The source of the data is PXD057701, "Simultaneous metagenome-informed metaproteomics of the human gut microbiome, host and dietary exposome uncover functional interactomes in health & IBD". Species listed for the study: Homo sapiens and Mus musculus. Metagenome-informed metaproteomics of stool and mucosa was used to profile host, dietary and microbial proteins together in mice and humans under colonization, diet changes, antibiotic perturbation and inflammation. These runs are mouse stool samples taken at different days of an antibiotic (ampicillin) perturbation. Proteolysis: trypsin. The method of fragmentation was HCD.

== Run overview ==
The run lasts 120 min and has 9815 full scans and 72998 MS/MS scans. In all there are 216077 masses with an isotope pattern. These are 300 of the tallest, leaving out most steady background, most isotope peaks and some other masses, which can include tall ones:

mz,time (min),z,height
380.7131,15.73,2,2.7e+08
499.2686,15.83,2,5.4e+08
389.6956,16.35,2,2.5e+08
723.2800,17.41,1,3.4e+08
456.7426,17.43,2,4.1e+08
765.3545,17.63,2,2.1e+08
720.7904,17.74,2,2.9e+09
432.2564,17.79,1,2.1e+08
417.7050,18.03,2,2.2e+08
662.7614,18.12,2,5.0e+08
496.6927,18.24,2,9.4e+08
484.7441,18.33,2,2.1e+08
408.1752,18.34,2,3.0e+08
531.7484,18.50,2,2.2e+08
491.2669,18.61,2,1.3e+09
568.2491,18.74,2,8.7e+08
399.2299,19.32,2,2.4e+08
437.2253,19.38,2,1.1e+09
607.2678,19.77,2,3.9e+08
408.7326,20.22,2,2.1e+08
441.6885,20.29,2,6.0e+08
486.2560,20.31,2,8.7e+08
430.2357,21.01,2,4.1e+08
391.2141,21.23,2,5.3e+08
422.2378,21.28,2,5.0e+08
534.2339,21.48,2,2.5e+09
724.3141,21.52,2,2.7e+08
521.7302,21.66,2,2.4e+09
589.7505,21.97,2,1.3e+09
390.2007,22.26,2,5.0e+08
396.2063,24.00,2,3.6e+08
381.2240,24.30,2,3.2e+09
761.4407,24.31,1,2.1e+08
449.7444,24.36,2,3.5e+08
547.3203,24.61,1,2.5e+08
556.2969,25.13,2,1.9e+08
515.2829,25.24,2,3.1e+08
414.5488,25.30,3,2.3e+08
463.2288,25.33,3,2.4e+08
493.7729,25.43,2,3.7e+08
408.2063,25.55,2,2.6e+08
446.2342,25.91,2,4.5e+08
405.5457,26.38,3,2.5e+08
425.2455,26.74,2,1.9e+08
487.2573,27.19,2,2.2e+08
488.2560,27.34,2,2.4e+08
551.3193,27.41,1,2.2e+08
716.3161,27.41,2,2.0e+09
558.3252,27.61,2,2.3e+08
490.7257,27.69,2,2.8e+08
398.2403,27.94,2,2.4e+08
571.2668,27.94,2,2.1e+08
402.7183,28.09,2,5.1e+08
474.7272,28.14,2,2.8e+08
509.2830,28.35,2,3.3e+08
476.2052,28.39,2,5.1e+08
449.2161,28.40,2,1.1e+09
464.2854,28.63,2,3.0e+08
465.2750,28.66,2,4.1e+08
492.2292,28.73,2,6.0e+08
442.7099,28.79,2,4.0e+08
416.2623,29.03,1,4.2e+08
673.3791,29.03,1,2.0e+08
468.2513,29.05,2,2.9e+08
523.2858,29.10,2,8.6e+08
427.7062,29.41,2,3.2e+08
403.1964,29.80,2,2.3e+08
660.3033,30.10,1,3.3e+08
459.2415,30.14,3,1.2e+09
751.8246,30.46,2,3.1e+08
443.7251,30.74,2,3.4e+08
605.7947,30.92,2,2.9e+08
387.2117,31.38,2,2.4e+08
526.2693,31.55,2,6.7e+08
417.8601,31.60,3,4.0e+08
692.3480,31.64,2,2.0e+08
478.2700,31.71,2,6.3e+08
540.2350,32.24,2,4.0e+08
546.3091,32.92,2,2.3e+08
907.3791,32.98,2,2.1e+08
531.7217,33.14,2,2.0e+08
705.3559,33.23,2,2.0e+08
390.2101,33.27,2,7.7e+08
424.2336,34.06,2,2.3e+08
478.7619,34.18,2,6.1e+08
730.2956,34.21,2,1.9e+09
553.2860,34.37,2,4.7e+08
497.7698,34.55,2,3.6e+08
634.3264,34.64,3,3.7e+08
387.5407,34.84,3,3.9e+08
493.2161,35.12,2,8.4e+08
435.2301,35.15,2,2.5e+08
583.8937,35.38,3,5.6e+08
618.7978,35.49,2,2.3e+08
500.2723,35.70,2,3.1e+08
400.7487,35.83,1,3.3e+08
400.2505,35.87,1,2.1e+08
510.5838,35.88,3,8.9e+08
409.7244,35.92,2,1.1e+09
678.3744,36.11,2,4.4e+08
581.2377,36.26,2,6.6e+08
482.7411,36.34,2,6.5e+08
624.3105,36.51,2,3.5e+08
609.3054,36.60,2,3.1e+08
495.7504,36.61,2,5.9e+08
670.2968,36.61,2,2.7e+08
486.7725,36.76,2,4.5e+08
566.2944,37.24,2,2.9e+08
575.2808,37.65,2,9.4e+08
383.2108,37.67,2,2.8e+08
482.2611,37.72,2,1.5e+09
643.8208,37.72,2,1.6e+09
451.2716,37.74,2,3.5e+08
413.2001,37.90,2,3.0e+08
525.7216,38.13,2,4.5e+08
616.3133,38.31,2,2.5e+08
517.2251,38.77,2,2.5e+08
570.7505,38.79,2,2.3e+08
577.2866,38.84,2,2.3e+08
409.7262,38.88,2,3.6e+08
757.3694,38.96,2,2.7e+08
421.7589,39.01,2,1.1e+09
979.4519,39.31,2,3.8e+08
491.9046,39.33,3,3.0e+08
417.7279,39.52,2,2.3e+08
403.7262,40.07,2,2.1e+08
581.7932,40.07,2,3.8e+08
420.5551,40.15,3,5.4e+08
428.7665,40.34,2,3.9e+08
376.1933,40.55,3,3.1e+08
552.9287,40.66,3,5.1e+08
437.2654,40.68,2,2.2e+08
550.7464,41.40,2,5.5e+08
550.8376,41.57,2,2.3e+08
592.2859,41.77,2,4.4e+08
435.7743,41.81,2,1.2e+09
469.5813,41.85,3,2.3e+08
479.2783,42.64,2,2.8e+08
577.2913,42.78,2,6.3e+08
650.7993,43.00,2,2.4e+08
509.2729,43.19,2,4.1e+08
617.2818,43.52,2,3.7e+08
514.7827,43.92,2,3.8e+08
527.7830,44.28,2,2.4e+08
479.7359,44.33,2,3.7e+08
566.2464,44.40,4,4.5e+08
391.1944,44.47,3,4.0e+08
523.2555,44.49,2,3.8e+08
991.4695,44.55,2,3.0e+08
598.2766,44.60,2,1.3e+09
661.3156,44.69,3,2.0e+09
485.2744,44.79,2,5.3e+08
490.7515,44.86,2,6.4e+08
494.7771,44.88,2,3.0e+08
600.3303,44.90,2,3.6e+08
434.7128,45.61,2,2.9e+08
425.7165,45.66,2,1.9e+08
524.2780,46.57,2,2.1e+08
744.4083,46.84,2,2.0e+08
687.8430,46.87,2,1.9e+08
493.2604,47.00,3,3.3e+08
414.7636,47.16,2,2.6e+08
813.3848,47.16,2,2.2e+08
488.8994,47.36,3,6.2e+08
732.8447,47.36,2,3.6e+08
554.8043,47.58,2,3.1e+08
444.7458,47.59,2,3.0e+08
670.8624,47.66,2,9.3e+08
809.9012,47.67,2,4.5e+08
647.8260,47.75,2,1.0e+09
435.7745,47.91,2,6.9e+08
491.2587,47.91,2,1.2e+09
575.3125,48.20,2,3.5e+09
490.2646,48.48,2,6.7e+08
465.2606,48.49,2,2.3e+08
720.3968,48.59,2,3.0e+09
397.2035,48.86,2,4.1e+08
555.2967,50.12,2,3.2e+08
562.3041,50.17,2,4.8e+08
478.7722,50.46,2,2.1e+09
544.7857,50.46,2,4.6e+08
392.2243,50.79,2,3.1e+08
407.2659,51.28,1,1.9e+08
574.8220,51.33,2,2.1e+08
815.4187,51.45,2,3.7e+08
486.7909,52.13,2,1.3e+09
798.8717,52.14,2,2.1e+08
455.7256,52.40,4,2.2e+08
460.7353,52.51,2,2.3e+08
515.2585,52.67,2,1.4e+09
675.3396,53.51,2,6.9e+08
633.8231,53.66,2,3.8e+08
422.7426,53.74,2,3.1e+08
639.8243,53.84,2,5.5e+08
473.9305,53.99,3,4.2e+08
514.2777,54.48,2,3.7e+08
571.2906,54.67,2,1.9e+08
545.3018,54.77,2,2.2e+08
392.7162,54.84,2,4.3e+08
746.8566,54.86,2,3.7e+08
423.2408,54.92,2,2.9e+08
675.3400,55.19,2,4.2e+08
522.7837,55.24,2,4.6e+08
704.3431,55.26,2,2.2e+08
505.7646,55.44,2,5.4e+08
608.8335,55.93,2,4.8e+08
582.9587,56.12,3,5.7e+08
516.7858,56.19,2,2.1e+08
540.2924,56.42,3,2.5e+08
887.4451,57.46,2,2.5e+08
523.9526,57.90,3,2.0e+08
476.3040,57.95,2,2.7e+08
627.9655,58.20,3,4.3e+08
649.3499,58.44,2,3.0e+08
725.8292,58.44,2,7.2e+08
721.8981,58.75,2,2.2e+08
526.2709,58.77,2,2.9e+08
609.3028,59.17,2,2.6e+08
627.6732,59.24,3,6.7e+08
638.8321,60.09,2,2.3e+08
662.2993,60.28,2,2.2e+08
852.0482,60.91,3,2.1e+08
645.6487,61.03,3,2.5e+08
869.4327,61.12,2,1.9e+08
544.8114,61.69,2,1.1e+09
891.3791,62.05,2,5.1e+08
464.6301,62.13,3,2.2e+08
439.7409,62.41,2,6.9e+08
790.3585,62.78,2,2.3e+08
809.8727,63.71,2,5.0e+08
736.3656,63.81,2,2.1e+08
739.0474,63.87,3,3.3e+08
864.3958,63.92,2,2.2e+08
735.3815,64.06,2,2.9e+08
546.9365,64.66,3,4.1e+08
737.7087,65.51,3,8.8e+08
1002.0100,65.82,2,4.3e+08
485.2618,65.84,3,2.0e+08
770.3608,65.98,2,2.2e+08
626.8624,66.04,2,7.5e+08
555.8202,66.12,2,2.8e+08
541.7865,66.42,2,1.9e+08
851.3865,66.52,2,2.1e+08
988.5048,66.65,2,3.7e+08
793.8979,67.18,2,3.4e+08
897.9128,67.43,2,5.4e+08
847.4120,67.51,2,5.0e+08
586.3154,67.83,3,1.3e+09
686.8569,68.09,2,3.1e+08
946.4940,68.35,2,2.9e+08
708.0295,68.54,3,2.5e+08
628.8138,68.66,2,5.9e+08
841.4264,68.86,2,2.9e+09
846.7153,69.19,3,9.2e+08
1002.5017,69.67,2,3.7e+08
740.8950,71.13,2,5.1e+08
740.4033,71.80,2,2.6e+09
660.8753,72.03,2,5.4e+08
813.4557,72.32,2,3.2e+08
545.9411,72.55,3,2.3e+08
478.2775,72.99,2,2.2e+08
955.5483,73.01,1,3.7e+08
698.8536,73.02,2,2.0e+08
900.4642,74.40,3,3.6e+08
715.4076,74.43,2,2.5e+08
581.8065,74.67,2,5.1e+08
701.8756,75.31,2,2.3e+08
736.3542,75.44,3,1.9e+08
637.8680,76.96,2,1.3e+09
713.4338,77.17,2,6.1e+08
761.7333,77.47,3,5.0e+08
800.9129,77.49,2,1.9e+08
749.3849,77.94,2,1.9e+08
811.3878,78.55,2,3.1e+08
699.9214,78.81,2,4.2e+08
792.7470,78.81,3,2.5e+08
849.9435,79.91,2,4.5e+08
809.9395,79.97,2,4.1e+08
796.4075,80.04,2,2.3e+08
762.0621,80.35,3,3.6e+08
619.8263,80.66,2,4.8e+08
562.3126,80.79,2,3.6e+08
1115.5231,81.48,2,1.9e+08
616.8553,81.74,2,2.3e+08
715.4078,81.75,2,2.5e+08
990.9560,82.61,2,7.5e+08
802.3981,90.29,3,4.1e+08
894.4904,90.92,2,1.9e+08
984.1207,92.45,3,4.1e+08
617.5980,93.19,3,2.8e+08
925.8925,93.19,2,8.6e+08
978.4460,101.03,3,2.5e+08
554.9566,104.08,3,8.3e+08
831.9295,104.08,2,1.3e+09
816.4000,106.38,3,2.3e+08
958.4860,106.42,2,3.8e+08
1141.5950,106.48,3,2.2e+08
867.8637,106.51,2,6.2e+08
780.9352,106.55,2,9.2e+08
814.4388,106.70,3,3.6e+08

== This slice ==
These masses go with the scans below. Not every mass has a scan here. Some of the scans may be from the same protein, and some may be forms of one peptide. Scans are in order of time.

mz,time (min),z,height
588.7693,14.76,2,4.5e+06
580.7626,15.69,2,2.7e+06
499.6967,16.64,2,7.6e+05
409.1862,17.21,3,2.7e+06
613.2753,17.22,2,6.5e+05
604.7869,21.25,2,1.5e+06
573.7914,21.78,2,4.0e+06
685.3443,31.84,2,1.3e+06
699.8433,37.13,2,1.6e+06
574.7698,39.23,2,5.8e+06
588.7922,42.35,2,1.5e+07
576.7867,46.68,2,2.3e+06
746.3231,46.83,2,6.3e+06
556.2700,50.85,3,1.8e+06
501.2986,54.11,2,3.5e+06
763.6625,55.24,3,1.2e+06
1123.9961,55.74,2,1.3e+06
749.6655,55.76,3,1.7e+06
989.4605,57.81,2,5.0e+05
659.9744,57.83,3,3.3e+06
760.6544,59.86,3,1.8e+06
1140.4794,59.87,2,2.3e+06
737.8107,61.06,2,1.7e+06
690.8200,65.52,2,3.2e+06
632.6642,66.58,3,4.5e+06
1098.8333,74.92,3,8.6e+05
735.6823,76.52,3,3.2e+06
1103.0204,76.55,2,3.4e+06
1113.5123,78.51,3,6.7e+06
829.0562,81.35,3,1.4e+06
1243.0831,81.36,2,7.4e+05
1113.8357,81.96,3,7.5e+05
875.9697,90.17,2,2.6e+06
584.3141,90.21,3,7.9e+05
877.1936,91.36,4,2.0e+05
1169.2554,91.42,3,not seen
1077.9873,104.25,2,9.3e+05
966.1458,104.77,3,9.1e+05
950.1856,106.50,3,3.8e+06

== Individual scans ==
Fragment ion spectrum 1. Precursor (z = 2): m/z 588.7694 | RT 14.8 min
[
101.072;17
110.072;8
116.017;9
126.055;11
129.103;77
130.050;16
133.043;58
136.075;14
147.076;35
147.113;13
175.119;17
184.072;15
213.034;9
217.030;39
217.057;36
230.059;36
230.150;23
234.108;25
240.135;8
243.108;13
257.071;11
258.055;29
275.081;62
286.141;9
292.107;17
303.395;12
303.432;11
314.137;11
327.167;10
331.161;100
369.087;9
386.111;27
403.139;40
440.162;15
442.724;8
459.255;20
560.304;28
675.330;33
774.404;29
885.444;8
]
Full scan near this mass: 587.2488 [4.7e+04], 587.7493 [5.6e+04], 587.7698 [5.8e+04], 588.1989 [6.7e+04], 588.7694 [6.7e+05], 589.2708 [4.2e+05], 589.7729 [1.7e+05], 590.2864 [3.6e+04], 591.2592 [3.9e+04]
Best candidate: C(+57.02)NQVDTKPSQ (near certain)
Source protein: UPAR/Ly6 domain-containing protein (1810065E05Rik, Q9D8K1, Mus musculus)
Fragment ions:
mz,ion
147.076,y1
234.108,y2
331.161,y3
459.255,y4
560.304,y5
675.330,y6
774.404,y7
275.081,b2
403.139,b3
130.050,y1-NH3
314.137,y3-NH3
442.724,y8-H2O(2+)
257.071,b2-H2O
258.055,b2-NH3
386.111,b3-NH3
133.043,a1
230.150,int(TK)
243.108,int(NQ)
101.072,Q immonium

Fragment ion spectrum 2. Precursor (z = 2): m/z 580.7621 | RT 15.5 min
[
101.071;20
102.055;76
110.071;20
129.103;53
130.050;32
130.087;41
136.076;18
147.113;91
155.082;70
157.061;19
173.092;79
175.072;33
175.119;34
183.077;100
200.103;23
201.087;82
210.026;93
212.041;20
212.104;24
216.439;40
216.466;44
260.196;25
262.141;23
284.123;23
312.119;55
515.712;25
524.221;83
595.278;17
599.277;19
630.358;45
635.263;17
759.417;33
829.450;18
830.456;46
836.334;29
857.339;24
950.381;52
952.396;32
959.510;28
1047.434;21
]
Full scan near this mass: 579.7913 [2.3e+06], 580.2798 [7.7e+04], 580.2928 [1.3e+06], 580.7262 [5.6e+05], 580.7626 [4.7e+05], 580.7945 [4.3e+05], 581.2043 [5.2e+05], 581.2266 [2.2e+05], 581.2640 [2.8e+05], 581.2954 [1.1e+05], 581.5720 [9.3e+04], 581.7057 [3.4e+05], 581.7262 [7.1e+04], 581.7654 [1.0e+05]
Best candidate: IPNSNSEEDR (near certain)
Source protein: Transmembrane 4 L6 family member 20 (Tm4sf20, Q9CQY8, Mus musculus)
Fragment ions:
mz,ion
175.119,y1
635.263,y5
836.334,y7
950.381,y8
1047.434,y9
524.221,y9(2+)
515.712,y9-NH3(2+)
595.278,b6-H2O
102.055,E immonium

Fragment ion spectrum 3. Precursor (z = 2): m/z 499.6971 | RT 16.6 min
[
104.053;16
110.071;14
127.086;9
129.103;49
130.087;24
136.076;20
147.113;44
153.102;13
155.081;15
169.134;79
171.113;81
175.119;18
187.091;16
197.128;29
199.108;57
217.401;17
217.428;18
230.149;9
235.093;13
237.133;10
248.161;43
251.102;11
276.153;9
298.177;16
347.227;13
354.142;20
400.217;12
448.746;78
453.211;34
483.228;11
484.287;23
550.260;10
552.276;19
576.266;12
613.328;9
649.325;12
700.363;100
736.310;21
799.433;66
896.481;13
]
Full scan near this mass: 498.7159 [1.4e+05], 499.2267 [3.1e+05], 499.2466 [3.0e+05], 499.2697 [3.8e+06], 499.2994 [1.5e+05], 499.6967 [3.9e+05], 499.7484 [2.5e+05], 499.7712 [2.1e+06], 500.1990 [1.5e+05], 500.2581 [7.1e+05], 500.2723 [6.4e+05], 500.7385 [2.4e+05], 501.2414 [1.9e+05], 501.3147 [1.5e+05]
Best candidate: MMC(+57.02)AESNR (likely)
Source protein: Complement factor D (Cfd, P03953, Mus musculus), if the peptide is right
Fragment ions:
mz,ion
175.119,y1
576.266,y5
736.310,y6
235.093,a2
104.053,M immonium

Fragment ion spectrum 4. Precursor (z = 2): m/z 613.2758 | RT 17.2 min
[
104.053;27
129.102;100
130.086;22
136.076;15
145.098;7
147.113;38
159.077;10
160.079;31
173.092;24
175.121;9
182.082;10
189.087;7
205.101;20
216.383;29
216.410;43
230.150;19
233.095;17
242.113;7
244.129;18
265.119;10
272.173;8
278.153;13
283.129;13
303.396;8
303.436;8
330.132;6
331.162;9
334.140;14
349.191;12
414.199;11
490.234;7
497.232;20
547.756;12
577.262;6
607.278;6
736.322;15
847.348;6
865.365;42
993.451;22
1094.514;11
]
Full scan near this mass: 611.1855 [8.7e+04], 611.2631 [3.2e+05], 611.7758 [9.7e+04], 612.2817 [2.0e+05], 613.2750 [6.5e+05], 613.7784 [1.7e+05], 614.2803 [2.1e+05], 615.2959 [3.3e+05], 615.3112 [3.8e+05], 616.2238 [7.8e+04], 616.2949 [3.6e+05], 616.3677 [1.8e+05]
Best candidate: MTKEEEEAMK (near certain)
Source protein: Sodium/glucose cotransporter 1 (Slc5a1, Q8C3K6, Mus musculus)
Fragment ions:
mz,ion
147.113,y1
278.153,y2
349.191,y3
607.278,y5
736.322,y6
865.365,y7
993.451,y8
497.232,y8(2+)
1094.514,y9
547.756,y9(2+)
233.095,b2
490.234,b4
129.102,y1-H2O
130.086,y1-NH3
847.348,y7-H2O
205.101,a2
230.150,int(TK)
330.132,int(EEA)
104.053,M immonium

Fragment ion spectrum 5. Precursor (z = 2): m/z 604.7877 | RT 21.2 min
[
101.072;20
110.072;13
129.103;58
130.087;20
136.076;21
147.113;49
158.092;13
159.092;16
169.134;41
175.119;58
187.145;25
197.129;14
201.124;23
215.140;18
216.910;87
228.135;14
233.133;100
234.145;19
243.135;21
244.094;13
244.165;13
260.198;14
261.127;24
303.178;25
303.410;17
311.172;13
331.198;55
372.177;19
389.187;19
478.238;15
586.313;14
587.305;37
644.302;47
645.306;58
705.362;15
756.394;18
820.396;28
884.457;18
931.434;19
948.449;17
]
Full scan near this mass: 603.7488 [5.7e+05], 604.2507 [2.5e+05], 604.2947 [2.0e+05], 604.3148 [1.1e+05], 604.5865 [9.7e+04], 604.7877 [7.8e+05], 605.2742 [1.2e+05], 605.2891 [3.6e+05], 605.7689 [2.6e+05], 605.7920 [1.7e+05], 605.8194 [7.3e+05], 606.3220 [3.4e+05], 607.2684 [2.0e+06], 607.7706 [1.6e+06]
Best candidate: M(+15.99)LQDVQM(+15.99)PSK (near certain)
Source protein: Dipeptidyl peptidase 4 (Dpp4, P28843, Mus musculus)
Fragment ions:
mz,ion
147.113,y1
234.145,y2
331.198,y3
478.238,y4
705.362,y6
820.396,y7
948.449,y8
261.127,b2
389.187,b3
129.103,y1-H2O
130.087,y1-NH3
756.394,y7-CH4SO
197.129,b2-CH4SO
233.133,a2
101.072,Q immonium

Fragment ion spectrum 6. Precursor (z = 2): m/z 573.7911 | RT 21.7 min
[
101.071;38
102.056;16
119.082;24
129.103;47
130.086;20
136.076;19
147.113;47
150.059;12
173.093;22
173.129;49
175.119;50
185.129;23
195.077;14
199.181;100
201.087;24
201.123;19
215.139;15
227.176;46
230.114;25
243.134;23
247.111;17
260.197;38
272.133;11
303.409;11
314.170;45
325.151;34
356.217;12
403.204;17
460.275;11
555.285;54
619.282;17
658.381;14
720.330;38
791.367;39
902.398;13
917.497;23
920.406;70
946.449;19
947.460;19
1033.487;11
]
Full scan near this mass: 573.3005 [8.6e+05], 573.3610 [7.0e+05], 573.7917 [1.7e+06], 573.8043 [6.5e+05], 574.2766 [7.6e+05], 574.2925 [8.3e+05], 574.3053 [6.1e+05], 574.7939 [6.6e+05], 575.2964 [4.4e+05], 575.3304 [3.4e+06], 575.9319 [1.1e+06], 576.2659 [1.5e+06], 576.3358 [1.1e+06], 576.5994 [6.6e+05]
Best candidate: ILEATTDNNR (near certain)
Source protein: Keratin, type I cytoskeletal 13 (Krt13, P08730, Mus musculus) (or a close relative)
Fragment ions:
mz,ion
175.119,y1
403.204,y3
619.282,y5
720.330,y6
791.367,y7
920.406,y8
1033.487,y9
227.176,b2
356.217,b3
272.133,y2-NH3
902.398,y8-H2O
199.181,a2
314.170,int(LEA)
102.056,E immonium

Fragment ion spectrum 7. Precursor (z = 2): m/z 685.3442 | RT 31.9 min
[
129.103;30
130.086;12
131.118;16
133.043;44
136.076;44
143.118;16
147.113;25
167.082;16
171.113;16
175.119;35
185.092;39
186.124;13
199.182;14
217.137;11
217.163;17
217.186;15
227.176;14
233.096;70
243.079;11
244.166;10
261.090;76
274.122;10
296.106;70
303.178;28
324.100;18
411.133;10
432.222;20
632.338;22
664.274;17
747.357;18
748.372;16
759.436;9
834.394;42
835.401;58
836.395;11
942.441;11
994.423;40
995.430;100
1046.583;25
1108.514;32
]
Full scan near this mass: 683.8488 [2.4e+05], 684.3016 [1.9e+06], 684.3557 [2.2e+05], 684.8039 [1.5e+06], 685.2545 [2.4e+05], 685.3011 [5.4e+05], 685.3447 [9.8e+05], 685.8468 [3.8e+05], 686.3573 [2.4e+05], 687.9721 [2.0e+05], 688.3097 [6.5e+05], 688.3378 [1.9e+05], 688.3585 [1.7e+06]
Best candidate: C(+57.02)YSSIDKLNAAK (toss-up)
Source protein: Hemopexin (Hpx, Q91X72, Mus musculus), if the peptide is right
Fragment ions:
mz,ion
147.113,y1
759.436,y7
1046.583,y10
324.100,b2
411.133,b3
129.103,y1-H2O
130.086,y1-NH3
133.043,a1
296.106,a2
136.076,Y immonium

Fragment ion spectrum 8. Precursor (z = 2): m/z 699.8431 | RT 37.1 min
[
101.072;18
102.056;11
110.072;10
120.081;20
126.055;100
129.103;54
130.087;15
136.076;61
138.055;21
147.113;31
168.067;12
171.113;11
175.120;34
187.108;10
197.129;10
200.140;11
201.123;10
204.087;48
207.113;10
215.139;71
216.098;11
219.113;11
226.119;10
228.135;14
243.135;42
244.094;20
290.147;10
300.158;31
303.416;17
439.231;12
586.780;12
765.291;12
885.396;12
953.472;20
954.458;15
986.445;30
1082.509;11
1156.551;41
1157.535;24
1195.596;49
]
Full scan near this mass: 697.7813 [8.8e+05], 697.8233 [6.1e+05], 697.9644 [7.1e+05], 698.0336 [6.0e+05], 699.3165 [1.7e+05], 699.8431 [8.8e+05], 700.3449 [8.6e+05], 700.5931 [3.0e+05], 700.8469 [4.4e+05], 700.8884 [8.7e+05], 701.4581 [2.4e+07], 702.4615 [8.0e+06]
Best candidate: IEGLTN(+203.08)ETYR (very likely)
Source protein: Leukemia inhibitory factor receptor (Lifr, P42703, Mus musculus)
Fragment ions:
mz,ion
175.120,y1
439.231,y3
885.396,y5
986.445,y6
1156.551,y8
243.135,b2
300.158,b3
1082.509,y7-NH3
215.139,a2
102.056,E immonium
136.076,Y immonium

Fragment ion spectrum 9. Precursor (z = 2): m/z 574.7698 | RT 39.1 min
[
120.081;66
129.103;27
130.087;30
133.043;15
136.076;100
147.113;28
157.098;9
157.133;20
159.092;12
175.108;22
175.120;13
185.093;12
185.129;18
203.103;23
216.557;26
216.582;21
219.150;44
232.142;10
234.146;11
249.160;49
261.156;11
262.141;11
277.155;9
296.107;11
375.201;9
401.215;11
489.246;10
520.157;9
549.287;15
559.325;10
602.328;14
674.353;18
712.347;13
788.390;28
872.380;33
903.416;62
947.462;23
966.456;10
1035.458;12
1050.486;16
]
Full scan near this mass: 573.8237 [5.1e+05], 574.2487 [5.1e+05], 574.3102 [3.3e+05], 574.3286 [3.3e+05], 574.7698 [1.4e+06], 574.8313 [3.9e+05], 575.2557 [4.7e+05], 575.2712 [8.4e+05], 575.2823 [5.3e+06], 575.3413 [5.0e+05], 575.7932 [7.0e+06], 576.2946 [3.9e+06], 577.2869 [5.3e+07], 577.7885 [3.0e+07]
Best candidate: LYC(+57.02)YSSIDK (near certain)
Source protein: Hemopexin (Hpx, Q91X72, Mus musculus)
Fragment ions:
mz,ion
147.113,y1
262.141,y2
549.287,y5
712.347,y6
872.380,y7
1035.458,y8
277.155,b2
129.103,y1-H2O
130.087,y1-NH3
249.160,a2
133.043,C(cam) immonium
136.076,Y immonium

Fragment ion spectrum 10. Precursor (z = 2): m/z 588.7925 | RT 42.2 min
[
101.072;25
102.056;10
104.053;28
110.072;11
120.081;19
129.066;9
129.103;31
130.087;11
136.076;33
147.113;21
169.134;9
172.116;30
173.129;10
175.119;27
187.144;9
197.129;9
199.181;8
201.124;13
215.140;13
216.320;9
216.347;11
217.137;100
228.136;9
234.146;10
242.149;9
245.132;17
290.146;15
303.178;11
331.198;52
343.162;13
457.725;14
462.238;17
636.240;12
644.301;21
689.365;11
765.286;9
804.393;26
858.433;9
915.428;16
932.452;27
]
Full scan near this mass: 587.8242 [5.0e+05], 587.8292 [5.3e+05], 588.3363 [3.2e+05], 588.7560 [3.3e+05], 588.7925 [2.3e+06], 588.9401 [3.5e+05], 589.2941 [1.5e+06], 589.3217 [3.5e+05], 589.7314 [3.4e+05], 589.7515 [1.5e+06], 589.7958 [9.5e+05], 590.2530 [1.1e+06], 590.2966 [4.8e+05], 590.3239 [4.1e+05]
Against scan 5, the neutral mass is about 31.99 Da lighter. The peaks in common include that scan's y1, y2 and y3.
Best candidate: MLQDVQMPSK (near certain)
Source protein: Dipeptidyl peptidase 4 (Dpp4, P28843, Mus musculus)
Fragment ions:
mz,ion
147.113,y1
234.146,y2
331.198,y3
462.238,y4
689.365,y6
804.393,y7
932.452,y8
245.132,b2
129.103,y1-H2O
130.087,y1-NH3
915.428,y8-NH3
457.725,y8-H2O(2+)
217.137,a2
228.136,int(VQ)
242.149,int(LQ)
343.162,int(QDV)
101.072,Q immonium
104.053,M immonium

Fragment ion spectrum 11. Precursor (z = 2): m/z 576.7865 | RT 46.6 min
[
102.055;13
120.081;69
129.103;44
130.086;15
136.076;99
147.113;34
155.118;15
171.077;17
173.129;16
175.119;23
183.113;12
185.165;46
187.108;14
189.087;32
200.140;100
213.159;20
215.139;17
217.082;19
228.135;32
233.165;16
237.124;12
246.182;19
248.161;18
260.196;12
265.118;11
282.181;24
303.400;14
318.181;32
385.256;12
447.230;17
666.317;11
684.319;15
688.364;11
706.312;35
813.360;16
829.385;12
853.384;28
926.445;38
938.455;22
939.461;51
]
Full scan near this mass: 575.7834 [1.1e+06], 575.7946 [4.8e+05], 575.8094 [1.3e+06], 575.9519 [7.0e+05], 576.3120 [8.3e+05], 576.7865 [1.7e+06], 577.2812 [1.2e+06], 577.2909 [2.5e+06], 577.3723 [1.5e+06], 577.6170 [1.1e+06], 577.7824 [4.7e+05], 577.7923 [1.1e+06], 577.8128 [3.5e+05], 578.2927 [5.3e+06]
Best candidate: VSLFGSN(+0.98)GNTR (very likely)
Source protein: Inactive pancreatic lipase-related protein 1 (Pnliprp1, Q5BKQ4, Mus musculus)
Fragment ions:
mz,ion
175.119,y1
447.230,y4
706.312,y7
853.384,y8
187.108,b2
282.181,b3-H2O
120.081,F immonium

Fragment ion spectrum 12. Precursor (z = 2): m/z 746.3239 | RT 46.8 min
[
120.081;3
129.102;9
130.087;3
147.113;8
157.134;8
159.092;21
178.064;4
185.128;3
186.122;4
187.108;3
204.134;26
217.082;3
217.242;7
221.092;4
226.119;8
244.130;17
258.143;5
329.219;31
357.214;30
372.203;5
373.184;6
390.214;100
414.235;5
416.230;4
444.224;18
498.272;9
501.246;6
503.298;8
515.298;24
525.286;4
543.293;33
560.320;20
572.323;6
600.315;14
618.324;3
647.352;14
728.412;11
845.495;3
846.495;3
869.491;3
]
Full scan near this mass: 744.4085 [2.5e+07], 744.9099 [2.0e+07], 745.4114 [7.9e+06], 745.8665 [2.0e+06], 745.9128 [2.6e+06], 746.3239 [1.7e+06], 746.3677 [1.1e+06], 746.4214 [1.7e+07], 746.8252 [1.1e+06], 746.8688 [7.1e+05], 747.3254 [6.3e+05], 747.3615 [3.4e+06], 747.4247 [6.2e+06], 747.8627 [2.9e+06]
Best candidate: C(+57.02)QGFC(+57.02)ASSVSFNK (toss-up)
Source protein: Mucin-6 (Muc6, Q80T03, Mus musculus), if the peptide is right
Fragment ions:
mz,ion
147.113,y1
129.102,y1-H2O
130.087,y1-NH3
244.130,y2-NH3
390.214,y3-H2O
120.081,F immonium

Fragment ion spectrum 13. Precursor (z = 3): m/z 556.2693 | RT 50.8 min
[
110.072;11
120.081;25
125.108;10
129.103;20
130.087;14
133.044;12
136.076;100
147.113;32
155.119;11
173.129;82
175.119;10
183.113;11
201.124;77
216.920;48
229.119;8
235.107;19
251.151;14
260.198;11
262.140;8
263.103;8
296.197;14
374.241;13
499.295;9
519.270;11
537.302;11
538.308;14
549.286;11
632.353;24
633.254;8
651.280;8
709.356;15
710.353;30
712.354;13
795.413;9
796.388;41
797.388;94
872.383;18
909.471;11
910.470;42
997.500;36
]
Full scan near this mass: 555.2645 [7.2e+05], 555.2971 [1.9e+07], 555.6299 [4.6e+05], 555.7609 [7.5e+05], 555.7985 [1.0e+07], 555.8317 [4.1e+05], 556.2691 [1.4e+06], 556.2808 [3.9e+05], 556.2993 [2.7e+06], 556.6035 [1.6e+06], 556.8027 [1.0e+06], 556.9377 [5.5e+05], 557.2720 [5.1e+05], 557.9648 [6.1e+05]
Against scan 9, the neutral mass is about 518.26 Da heavier. Recurring here: that scan's y1, y2, y5, y6 and y7. Shifted by that mass: scan 9's b2 to 795.413 (b7 here).
Best candidate: IHGPNLYC(+57.02)YSSIDK (near certain)
Source protein: Hemopexin (Hpx, Q91X72, Mus musculus)
Fragment ions:
mz,ion
147.113,y1
262.140,y2
549.286,y5
712.354,y6
872.383,y7
251.151,b2
519.270,b5
632.353,b6
795.413,b7
129.103,y1-H2O
130.087,y1-NH3
110.072,H immonium
133.044,C(cam) immonium
136.076,Y immonium

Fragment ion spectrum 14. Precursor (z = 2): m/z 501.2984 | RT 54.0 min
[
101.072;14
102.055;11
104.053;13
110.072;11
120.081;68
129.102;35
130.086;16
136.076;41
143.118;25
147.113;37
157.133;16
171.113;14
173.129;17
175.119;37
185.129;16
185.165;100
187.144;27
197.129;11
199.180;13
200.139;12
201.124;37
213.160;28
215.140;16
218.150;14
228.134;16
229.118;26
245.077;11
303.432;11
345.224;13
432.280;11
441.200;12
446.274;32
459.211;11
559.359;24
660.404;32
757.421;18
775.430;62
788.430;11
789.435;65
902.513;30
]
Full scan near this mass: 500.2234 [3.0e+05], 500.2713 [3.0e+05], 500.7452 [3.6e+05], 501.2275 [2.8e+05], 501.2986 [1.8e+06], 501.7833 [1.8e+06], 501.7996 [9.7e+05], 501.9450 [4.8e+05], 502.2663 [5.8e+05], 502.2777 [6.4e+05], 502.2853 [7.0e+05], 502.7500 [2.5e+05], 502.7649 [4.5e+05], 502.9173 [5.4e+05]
Best candidate: VLDELTLAK (near certain)
Source protein: Keratin, type I cytoskeletal 13 (Krt13, P08730, Mus musculus) (or a close relative)
Fragment ions:
mz,ion
147.113,y1
218.150,y2
432.280,y4
789.435,y7
902.513,y8
213.160,b2
129.102,y1-H2O
130.086,y1-NH3
200.139,y2-H2O
201.124,y2-NH3
185.165,a2
459.211,int(DELT)
102.055,E immonium

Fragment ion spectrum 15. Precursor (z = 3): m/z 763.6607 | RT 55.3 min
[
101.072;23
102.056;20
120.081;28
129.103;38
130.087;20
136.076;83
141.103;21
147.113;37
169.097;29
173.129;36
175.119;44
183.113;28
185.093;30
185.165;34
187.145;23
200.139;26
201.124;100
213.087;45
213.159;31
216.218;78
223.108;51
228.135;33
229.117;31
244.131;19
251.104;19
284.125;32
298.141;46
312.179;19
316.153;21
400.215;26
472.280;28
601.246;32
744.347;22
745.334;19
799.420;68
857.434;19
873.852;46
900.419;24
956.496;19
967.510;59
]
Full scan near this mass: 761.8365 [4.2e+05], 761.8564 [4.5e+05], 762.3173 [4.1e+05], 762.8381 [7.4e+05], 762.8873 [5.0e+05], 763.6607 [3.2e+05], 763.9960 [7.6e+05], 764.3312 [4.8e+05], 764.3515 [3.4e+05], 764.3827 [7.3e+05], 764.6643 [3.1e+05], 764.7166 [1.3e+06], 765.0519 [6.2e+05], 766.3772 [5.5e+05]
Best candidate: EVSINPDSTC(+57.02)GNDWIC(+57.02)EHR (very likely)
Source protein: Alpha-amylase 1 (Amy1, P00687, Mus musculus)
Fragment ions:
mz,ion
175.119,y1
312.179,y2
601.246,y4
900.419,y6
873.852,y14(2+)
229.117,b2
316.153,b3
298.141,b3-H2O
102.056,a1
201.124,a2

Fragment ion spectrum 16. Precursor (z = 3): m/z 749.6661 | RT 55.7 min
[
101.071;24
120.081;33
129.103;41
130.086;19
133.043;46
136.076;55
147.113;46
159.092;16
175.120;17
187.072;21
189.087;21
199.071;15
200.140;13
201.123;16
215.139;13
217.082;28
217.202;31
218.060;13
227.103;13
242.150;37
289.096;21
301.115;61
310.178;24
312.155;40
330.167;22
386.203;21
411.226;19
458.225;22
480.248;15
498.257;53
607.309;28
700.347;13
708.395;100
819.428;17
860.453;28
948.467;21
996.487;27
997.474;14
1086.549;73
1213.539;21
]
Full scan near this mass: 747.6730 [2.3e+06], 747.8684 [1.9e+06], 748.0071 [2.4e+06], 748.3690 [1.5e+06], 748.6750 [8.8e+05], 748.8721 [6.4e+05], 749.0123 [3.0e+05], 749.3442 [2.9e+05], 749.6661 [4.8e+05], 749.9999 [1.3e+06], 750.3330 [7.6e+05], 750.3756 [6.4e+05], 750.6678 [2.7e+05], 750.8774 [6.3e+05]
Best candidate: DTLQLESSC(+57.02)GC(+57.02)C(+57.02)QPLSTYK (near certain)
Source protein: Mucin-6 (Muc6, Q80T03, Mus musculus)
Fragment ions:
mz,ion
147.113,y1
310.178,y2
411.226,y3
498.257,y4
708.395,y6
996.487,y8
1213.539,y10
217.082,b2
330.167,b3
458.225,b4
700.347,b6
129.103,y1-H2O
130.086,y1-NH3
480.248,y4-H2O
819.428,y7-NH3
199.071,b2-H2O
312.155,b3-H2O
189.087,a2
201.123,int(LS)
215.139,int(TL)
218.060,int(C(+57.02)G)
242.150,int(LQ)
289.096,int(C(+57.02)Q)
101.071,Q immonium
133.043,C(cam) immonium
136.076,Y immonium

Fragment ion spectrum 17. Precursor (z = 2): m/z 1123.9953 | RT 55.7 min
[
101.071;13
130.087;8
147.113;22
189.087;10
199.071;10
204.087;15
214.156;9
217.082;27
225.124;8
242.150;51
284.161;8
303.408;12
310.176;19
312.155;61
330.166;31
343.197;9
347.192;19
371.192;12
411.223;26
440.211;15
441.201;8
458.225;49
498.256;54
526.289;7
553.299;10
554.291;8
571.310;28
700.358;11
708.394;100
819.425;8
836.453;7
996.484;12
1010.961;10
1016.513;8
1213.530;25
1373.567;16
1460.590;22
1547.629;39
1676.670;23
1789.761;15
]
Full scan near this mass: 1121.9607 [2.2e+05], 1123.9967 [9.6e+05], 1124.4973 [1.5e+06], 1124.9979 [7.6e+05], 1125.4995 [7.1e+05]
The same neutral mass as scan 16, at another charge and at about the same time. Shared peaks include scan 16's b6, y1, y2, y3, y4, y6, y8 and y10.
Best candidate: DTLQLESSC(+57.02)GC(+57.02)C(+57.02)QPLSTYK (near certain)
Source protein: Mucin-6 (Muc6, Q80T03, Mus musculus)
Fragment ions:
mz,ion
147.113,y1
310.176,y2
411.223,y3
498.256,y4
708.394,y6
836.453,y7
996.484,y8
1213.530,y10
1373.567,y11
1460.590,y12
1547.629,y13
1676.670,y14
1789.761,y15
217.082,b2
330.166,b3
458.225,b4
571.310,b5
700.358,b6
130.087,y1-NH3
819.425,y7-NH3
199.071,b2-H2O
312.155,b3-H2O
440.211,b4-H2O
441.201,b4-NH3
553.299,b5-H2O
189.087,a2
214.156,int(LQ-CO)
242.150,int(LQ)
343.197,int(TLQ)
371.192,int(QLE)
101.071,Q immonium

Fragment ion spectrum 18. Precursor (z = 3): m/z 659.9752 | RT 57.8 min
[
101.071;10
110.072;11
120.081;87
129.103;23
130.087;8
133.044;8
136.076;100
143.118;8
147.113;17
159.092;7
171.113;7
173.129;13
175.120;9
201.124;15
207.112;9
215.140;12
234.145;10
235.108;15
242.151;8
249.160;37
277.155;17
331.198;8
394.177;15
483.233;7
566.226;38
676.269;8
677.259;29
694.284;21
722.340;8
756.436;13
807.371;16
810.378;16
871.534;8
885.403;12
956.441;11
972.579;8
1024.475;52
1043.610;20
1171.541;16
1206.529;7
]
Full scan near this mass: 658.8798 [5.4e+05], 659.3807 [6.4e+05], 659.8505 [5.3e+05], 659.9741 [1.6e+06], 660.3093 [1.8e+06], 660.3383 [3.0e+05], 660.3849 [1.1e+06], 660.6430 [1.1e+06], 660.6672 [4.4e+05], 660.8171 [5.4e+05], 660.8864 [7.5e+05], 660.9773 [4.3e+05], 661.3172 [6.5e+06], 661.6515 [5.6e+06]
Best candidate: YYRPTEVDFLQGDC(+57.02)SK (near certain)
Source protein: GDP-mannose 4,6 dehydratase (Gmds, Q8K0C9, Mus musculus)
Fragment ions:
mz,ion
147.113,y1
234.145,y2
394.177,y3
566.226,y5
694.284,y6
807.371,y7
483.233,b3
810.378,b6
1024.475,b8
1171.541,b9
129.103,y1-H2O
130.087,y1-NH3
676.269,y6-H2O
677.259,y6-NH3
242.151,int(LQ)
101.071,Q immonium
120.081,F immonium
133.044,C(cam) immonium
136.076,Y immonium

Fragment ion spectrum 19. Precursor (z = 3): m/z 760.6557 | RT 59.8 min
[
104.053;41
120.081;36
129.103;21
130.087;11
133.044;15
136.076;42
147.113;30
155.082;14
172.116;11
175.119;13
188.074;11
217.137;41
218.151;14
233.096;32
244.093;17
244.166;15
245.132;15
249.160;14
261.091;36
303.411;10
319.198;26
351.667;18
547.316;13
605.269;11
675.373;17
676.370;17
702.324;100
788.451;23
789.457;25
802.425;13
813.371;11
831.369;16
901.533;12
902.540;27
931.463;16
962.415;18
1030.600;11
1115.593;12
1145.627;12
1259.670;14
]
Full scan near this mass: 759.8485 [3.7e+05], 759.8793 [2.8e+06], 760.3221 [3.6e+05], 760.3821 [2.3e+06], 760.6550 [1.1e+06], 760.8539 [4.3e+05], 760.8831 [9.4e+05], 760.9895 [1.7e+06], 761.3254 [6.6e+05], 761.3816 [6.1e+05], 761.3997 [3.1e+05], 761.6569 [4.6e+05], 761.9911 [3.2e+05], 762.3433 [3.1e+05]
Best candidate: MITEFAYGTGSC(+57.02)MEPSNC(+57.02)PK (very likely)
Source protein: Sodium/glucose cotransporter 1 (Slc5a1, Q8C3K6, Mus musculus)
Fragment ions:
mz,ion
147.113,y1
244.166,y2
605.269,y5
702.324,y6
351.667,y6(2+)
831.369,y7
962.415,y8
245.132,b2
129.103,y1-H2O
130.087,y1-NH3
217.137,a2
233.096,int(ME-CO)
261.091,int(ME)
104.053,M immonium
120.081,F immonium
133.044,C(cam) immonium
136.076,Y immonium

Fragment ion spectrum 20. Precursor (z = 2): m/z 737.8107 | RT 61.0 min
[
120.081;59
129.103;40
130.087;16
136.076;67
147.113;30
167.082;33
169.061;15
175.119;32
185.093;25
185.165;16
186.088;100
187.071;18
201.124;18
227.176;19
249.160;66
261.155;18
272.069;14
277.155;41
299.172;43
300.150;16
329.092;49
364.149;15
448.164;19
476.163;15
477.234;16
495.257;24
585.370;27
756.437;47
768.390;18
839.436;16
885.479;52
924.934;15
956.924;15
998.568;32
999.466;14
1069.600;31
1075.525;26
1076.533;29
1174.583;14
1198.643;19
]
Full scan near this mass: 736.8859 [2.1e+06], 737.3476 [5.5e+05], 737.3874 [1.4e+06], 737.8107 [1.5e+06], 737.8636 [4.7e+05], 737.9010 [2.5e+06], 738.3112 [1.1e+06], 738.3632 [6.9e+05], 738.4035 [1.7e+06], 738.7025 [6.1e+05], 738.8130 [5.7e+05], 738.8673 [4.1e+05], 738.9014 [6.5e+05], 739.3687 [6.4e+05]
Best candidate: C(+57.02)Q(-17.03)GFC(+57.02)ASSVSFNK (likely)
Source protein: Mucin-6 (Muc6, Q80T03, Mus musculus), if the peptide is right
Fragment ions:
mz,ion
147.113,y1
261.155,y2
495.257,y4
768.390,y7
839.436,y8
999.466,y9
272.069,b2
329.092,b3
476.163,b4
129.103,y1-H2O
130.087,y1-NH3
448.164,a4
120.081,F immonium

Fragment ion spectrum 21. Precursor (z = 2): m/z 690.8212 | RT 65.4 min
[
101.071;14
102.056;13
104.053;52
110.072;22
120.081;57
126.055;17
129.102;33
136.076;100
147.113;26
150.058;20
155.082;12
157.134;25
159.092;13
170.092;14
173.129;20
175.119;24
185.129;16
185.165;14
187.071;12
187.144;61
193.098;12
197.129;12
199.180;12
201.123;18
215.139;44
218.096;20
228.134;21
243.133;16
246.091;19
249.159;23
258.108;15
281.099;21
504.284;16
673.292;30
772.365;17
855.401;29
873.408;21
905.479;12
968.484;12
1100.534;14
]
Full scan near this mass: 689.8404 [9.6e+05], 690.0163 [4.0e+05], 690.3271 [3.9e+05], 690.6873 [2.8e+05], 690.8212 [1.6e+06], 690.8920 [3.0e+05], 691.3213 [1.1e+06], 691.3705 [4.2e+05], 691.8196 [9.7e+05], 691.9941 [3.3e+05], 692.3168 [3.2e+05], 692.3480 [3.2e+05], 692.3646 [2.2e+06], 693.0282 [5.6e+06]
Best candidate: TYHDGVVTINMM (very likely)
Source protein: Complement factor D (Cfd, P03953, Mus musculus)
Fragment ions:
mz,ion
150.058,y1
281.099,y2
673.292,b6
772.365,b7
873.408,b8
1100.534,b10
855.401,b8-H2O
968.484,b9-H2O
104.053,M immonium
110.072,H immonium
136.076,Y immonium

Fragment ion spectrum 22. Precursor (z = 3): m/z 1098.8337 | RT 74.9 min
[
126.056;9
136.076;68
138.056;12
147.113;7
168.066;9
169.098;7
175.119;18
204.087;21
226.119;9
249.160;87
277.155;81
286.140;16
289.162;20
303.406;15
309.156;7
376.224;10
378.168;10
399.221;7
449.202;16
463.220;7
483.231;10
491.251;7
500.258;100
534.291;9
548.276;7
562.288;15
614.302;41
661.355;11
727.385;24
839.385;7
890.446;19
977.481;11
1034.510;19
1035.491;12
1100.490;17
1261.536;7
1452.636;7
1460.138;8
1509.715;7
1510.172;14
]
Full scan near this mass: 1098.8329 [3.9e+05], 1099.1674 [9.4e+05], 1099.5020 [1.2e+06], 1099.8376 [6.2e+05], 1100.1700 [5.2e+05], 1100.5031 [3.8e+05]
Best candidate: IYVDAVINHM(+15.99)CGNAVSAGTSSTCGSYFNPGSR (long shot); or IYVDAVINHMCGNAVSAGTSSTCGSYFNP(+15.99)GSR (long shot)
Source protein: Pancreatic alpha-amylase (AMY2A, P04746, Homo sapiens) (or a close relative), if the peptide is right
Fragment ions (best match):
mz,ion
175.119,y1
1460.138,y29(2+)
277.155,b2
376.224,b3
491.251,b4
562.288,b5
661.355,b6
249.160,a2
534.291,a5
286.140,int(VDA)
378.168,int(YVD)
449.202,int(YVDA)
136.076,Y immonium

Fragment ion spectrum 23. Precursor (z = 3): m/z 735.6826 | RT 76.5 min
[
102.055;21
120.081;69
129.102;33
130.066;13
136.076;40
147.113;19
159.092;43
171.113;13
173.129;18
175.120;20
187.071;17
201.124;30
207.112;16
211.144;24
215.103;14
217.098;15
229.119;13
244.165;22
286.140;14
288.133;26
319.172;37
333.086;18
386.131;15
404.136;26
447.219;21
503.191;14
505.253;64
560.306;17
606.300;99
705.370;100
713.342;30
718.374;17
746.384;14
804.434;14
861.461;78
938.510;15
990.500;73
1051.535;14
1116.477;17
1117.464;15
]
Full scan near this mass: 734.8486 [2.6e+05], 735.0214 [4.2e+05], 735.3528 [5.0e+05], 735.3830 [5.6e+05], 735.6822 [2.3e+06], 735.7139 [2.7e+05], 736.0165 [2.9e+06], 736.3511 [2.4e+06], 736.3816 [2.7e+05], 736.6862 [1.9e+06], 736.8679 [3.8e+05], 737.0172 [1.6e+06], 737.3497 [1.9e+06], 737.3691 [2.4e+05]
Best candidate: GDSGSPLVC(+57.02)GDAVEGVVTWGSR (near certain)
Source protein: Complement factor D (Cfd, P03953, Mus musculus)
Fragment ions:
mz,ion
175.120,y1
319.172,y3
505.253,y4
606.300,y5
705.370,y6
804.434,y7
861.461,y8
990.500,y9
404.136,b5
713.342,b8
1116.477,b12
386.131,b5-H2O
171.113,int(AV)
173.129,int(VT-CO)
187.071,int(DA)
201.124,int(VT)
211.144,int(PL)
229.119,int(VE)
286.140,int(DAV)
288.133,int(TW)
333.086,int(C(+57.02)GD)
102.055,E immonium
159.092,W immonium

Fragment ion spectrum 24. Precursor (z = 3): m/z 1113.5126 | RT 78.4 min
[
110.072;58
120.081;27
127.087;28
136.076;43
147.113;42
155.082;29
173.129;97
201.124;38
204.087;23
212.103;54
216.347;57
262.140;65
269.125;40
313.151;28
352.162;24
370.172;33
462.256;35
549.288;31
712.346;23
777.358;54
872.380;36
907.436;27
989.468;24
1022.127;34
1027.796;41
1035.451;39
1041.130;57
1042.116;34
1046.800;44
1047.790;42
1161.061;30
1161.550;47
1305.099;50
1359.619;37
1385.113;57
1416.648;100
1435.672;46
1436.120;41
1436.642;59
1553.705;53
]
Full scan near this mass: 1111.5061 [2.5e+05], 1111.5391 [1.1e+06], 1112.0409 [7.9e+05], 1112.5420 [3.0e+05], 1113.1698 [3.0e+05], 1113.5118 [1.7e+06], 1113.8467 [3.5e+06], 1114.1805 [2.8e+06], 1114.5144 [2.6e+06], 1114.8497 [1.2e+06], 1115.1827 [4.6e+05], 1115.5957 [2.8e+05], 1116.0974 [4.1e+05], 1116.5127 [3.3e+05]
Compared with scan 13, this peptide measures about 1671.73 Da heavier. Recurring here: scan 13's y1, y2, y5, y6 and y7.
Best candidate: SLGPNTC(+57.02)SSNGSSLYFIHGPNLYC(+57.02)YSSIDK (near certain)
Source protein: Hemopexin (Hpx, Q91X72, Mus musculus)
Fragment ions:
mz,ion
147.113,y1
262.140,y2
462.256,y4
549.288,y5
712.346,y6
872.380,y7
1035.451,y8
1359.619,y11
1416.648,y12
1553.705,y13
777.358,y13(2+)
907.436,y15(2+)
1161.061,y20(2+)
1305.099,y23(2+)
1385.113,y24(2+)
1027.796,y27(3+)
1046.800,y28(3+)
201.124,b2
173.129,a2
127.087,int(GP-CO)
155.082,int(GP)
212.103,int(PN)
269.125,int(GPN)
313.151,int(PNT)
370.172,int(GPNT)
110.072,H immonium
120.081,F immonium
136.076,Y immonium

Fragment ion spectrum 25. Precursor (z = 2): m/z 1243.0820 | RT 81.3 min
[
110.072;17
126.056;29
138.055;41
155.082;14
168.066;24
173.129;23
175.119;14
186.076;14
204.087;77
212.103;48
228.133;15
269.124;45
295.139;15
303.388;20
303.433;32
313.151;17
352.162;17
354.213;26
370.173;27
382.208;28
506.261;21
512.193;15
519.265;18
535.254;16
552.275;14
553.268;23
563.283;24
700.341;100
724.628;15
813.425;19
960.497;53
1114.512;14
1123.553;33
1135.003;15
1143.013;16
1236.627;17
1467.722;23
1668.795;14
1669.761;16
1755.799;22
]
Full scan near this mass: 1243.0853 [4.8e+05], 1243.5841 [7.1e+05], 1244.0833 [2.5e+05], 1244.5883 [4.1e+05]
Compared with scan 24, this peptide measures about 853.37 Da lighter. Moved by the same mass: scan 24's y11 to 506.261 (y4 here), y12 to 563.283 (y5 here), y13 to 700.341 (y6 here).
Best candidate: SLGPNTC(+57.02)SSNGSSLYFIHGPNLY (near certain)
Source protein: Hemopexin (Hpx, Q91X72, Mus musculus)
Fragment ions:
mz,ion
506.261,y4
563.283,y5
700.341,y6
813.425,y7
960.497,y8
1123.553,y9
1236.627,y10
1467.722,y13
1668.795,y15
1114.512,y20(2+)
1143.013,y21(2+)
552.275,b6-H2O
553.268,b6-NH3
173.129,a2
155.082,int(GP)
212.103,int(PN)
228.133,int(NL)
269.124,int(GPN)
295.139,int(PNT-H2O)
313.151,int(PNT)
370.173,int(GPNT)
382.208,int(LGPN)
110.072,H immonium

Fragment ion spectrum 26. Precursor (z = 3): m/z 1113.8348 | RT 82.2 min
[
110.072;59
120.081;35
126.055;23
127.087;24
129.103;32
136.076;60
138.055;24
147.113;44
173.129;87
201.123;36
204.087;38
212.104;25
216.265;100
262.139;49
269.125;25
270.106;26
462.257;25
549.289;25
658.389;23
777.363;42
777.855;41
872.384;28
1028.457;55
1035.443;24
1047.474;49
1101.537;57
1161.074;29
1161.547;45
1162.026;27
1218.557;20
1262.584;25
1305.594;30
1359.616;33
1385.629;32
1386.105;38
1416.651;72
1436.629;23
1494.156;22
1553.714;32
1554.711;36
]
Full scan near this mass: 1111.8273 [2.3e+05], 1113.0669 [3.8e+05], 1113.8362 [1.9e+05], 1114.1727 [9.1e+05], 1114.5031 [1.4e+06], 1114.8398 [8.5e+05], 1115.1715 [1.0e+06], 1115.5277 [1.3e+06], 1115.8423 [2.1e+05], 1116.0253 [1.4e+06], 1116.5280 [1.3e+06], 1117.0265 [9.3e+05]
Best candidate: SLGPNTC(+57.02)SSN(+0.98)GSSLYFIHGPNLYC(+57.02)YSSIDK (long shot)
Source protein: Hemopexin (Hpx, Q91X72, Mus musculus), if the peptide is right
Fragment ions:
mz,ion
147.113,y1
262.139,y2
462.257,y4
549.289,y5
872.384,y7
1035.443,y8
1262.584,y10
1359.616,y11
1416.651,y12
1553.714,y13
777.363,y13(2+)
1218.557,y21(2+)
1305.594,y23(2+)
1385.629,y24(2+)
201.123,b2
129.103,y1-H2O
173.129,a2
212.104,int(PN)
269.125,int(GPN)
110.072,H immonium
120.081,F immonium
136.076,Y immonium
1554.711,y13 13C

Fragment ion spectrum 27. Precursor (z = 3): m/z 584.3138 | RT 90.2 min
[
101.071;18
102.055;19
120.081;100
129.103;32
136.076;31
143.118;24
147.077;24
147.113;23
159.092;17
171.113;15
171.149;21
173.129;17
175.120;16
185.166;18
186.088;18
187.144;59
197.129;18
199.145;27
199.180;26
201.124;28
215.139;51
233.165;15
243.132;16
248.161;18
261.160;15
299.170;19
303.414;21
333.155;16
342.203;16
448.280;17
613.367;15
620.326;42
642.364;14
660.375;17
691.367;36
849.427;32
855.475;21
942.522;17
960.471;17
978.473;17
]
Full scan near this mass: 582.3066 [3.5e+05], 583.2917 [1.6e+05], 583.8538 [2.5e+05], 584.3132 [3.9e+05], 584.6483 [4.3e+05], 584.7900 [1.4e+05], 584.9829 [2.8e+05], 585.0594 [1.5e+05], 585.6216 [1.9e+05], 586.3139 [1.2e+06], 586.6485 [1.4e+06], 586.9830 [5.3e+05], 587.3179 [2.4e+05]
Best candidate: LTLGQFLEGTAGDSLTK (near certain)
Source protein: Ficolin-1 (Fcn1, O70165, Mus musculus)
Fragment ions:
mz,ion
147.113,y1
248.161,y2
448.280,y4
620.326,y6
691.367,y7
849.427,y9
978.473,y10
215.139,b2
660.375,b6
129.103,y1-H2O
960.471,y10-H2O
197.129,b2-H2O
642.364,b6-H2O
187.144,a2
143.118,int(LG-CO)
171.113,int(LG)
173.129,int(SL-CO)
186.088,int(GQ)
201.124,int(SL)
233.165,int(FL-CO)
243.132,int(LE)
261.160,int(FL)
299.170,int(LGQ)
333.155,int(GQF)
101.071,Q immonium
102.055,E immonium
120.081,F immonium

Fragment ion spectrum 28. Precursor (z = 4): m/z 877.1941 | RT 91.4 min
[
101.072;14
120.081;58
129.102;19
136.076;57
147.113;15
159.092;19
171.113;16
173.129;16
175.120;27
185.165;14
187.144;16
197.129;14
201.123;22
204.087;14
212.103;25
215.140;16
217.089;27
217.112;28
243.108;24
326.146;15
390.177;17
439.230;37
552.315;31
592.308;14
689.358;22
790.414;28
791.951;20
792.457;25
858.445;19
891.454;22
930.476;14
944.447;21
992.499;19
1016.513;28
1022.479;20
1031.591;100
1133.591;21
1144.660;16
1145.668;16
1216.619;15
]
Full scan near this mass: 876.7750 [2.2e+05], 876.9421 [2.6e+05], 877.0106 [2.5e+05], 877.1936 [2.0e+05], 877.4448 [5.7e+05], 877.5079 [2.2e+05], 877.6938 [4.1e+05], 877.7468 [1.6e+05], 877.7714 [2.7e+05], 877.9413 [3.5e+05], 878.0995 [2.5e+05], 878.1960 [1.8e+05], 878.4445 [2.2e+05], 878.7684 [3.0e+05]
Best candidate: YSILEQSPSPPMLFTMHPSTGVITTTSAQLDR (toss-up)
Source protein: Desmocollin-2 (Dsc2, P55292, Mus musculus), if the peptide is right
Fragment ions:
mz,ion
175.120,y1
689.358,y6
790.414,y7
891.454,y8
992.499,y9
101.072,Q immonium
120.081,F immonium
136.076,Y immonium

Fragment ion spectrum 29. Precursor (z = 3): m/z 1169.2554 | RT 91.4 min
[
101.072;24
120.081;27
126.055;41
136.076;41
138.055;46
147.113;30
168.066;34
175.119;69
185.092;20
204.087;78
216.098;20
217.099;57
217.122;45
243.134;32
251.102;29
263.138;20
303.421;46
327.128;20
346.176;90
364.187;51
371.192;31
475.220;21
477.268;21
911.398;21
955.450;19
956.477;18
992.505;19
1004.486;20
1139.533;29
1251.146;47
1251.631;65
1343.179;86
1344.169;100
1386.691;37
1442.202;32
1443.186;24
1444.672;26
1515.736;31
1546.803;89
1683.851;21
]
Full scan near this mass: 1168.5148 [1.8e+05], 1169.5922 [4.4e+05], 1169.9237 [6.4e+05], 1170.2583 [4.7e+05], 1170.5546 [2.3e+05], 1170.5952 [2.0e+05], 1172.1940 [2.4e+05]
Best candidate: YSILEQSPSPPMLFTMHPSTGVITTTSAQLDR (very likely)
Source protein: Desmocollin-2 (Dsc2, P55292, Mus musculus)
Fragment ions:
mz,ion
175.119,y1
992.505,y9
1546.803,y15
1683.851,y16
1251.146,y23(2+)
1343.179,y25(2+)
1386.691,y26(2+)
251.102,b2
364.187,b3
477.268,b4
1442.202,y27-NH3(2+)
346.176,b3-H2O
185.092,int(SP)
216.098,int(QS)
243.134,int(LE)
371.192,int(LEQ)
101.072,Q immonium
120.081,F immonium
136.076,Y immonium

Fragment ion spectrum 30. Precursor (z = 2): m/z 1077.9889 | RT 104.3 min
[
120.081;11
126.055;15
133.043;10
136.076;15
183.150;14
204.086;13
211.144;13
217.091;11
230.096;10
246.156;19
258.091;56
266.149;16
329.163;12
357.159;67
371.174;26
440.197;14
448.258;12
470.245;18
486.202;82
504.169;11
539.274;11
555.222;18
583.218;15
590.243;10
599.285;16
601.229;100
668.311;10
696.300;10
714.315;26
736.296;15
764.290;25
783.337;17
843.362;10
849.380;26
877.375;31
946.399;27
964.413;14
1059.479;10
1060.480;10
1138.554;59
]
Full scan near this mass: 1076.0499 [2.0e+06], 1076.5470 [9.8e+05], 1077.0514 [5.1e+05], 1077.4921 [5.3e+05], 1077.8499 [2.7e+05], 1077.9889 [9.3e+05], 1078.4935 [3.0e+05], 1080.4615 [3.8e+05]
Best candidate: none found

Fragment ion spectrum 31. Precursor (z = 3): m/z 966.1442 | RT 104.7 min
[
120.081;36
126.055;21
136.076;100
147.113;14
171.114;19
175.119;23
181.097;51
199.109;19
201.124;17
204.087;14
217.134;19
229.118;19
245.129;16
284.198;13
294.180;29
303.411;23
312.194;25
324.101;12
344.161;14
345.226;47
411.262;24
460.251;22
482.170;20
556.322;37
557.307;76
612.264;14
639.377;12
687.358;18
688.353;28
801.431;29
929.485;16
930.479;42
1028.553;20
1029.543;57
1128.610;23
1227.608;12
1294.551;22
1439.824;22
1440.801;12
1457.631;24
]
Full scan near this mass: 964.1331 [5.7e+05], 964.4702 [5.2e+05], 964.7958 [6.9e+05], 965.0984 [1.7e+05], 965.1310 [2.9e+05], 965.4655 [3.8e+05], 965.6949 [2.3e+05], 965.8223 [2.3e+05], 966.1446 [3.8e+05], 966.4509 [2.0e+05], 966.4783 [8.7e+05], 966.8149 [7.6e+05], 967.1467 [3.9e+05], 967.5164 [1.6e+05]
Best candidate: YC(+57.02)GTPVGC(+57.02)TNIAYPTLVVELMPN(+0.98)GLR (near certain)
Source protein: Sodium/glucose cotransporter 1 (Slc5a1, Q8C3K6, Mus musculus)
Fragment ions:
mz,ion
175.119,y1
345.226,y3
460.251,y4
557.307,y5
688.353,y6
801.431,y7
930.479,y8
1029.543,y9
1128.610,y10
324.101,b2
482.170,b4
1294.551,b12
1457.631,b13
171.114,int(GL)
181.097,int(TP-H2O)
199.109,int(TP)
201.124,int(VE-CO)
229.118,int(VE)
294.180,int(PTL-H2O)
312.194,int(PTL)
411.262,int(PTLV)
639.377,int(PTLVVE)
136.076,Y immonium

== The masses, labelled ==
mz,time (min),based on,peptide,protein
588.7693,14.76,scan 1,C(+57.02)NQVDTKPSQ,UPAR/Ly6 domain-containing protein (Q9D8K1)
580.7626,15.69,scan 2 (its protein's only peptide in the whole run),IPNSNSEEDR,Tm4sf20 (rests on one peptide)
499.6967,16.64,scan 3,MMC(+57.02)AESNR (uncertain),"Cfd, if the peptide is right"
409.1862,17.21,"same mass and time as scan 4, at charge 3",MTKEEEEAMK,Slc5a1
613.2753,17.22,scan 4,MTKEEEEAMK,Slc5a1
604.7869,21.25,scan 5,M(+15.99)LQDVQM(+15.99)PSK,Dpp4
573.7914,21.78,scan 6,ILEATTDNNR,Krt13 (or a close relative)
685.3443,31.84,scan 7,C(+57.02)YSSIDKLNAAK (uncertain),"Hpx, if the peptide is right"
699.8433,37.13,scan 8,IEGLTN(+203.08)ETYR,Lifr
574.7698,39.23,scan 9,LYC(+57.02)YSSIDK,Hpx
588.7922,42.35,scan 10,MLQDVQMPSK,Dpp4
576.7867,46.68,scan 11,VSLFGSN(+0.98)GNTR,Pnliprp1
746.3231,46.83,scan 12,C(+57.02)QGFC(+57.02)ASSVSFNK (uncertain),"Muc6, if the peptide is right"
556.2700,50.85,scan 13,IHGPNLYC(+57.02)YSSIDK,Hpx
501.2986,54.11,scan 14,VLDELTLAK,Krt13 (or a close relative)
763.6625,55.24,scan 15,EVSINPDSTC(+57.02)GNDWIC(+57.02)EHR,Amy1
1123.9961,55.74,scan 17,DTLQLESSC(+57.02)GC(+57.02)C(+57.02)QPLSTYK,Muc6
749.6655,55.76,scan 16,DTLQLESSC(+57.02)GC(+57.02)C(+57.02)QPLSTYK,Muc6
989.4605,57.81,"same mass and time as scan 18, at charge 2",YYRPTEVDFLQGDC(+57.02)SK,Gmds
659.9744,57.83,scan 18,YYRPTEVDFLQGDC(+57.02)SK,Gmds
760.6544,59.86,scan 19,MITEFAYGTGSC(+57.02)MEPSNC(+57.02)PK,Slc5a1
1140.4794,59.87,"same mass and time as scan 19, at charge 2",MITEFAYGTGSC(+57.02)MEPSNC(+57.02)PK,Slc5a1
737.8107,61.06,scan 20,C(+57.02)Q(-17.03)GFC(+57.02)ASSVSFNK (uncertain),"Muc6, if the peptide is right"
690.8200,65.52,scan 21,TYHDGVVTINMM,Cfd
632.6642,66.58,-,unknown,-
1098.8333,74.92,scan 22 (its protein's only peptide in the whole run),IYVDAVINHM(+15.99)CGNAVSAGTSSTCGSYFNPGSR (only a guess),"AMY2A (or a close relative), if the peptide is right (rests on one peptide)"
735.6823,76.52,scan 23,GDSGSPLVC(+57.02)GDAVEGVVTWGSR,Cfd
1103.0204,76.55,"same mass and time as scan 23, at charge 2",GDSGSPLVC(+57.02)GDAVEGVVTWGSR,Cfd
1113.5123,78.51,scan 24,SLGPNTC(+57.02)SSNGSSLYFIHGPNLYC(+57.02)YSSIDK,Hpx
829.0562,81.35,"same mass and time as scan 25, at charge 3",SLGPNTC(+57.02)SSNGSSLYFIHGPNLY,Hpx
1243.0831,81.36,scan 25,SLGPNTC(+57.02)SSNGSSLYFIHGPNLY,Hpx
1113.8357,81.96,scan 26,SLGPNTC(+57.02)SSN(+0.98)GSSLYFIHGPNLYC(+57.02)YSSIDK (only a guess),"Hpx, if the peptide is right"
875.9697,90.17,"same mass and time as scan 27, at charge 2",LTLGQFLEGTAGDSLTK,Fcn1
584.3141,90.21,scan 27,LTLGQFLEGTAGDSLTK,Fcn1
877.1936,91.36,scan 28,YSILEQSPSPPMLFTMHPSTGVITTTSAQLDR (uncertain),"Dsc2, if the peptide is right"
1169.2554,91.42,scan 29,YSILEQSPSPPMLFTMHPSTGVITTTSAQLDR,Dsc2
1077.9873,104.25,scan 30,unknown,-
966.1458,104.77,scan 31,YC(+57.02)GTPVGC(+57.02)TNIAYPTLVVELMPN(+0.98)GLR,Slc5a1
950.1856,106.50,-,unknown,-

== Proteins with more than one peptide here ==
- Scans 4, 19 and 31: 3 peptides of Sodium/glucose cotransporter 1 (Slc5a1, Q8C3K6, Mus musculus). These scans cover residues 354-379, 500-519 and 621-630 of its 665 residues.
- Scans 6 and 14: 2 peptides of Keratin, type I cytoskeletal 13 (Krt13, P08730, Mus musculus). These scans cover residues 158-167 and 206-214 of its 437 residues.
- Scans 9, 13, 24 and 25: 4 peptides of Hemopexin (Hpx, Q91X72, Mus musculus). These scans cover residues 410-439 of its 460 residues. Scans 7 and 26 may belong here too.
- Scans 21 and 23: 2 peptides of Complement factor D (Cfd, P03953, Mus musculus). These scans cover residues 184-195 and 207-228 of its 259 residues. Scan 3 may belong here too.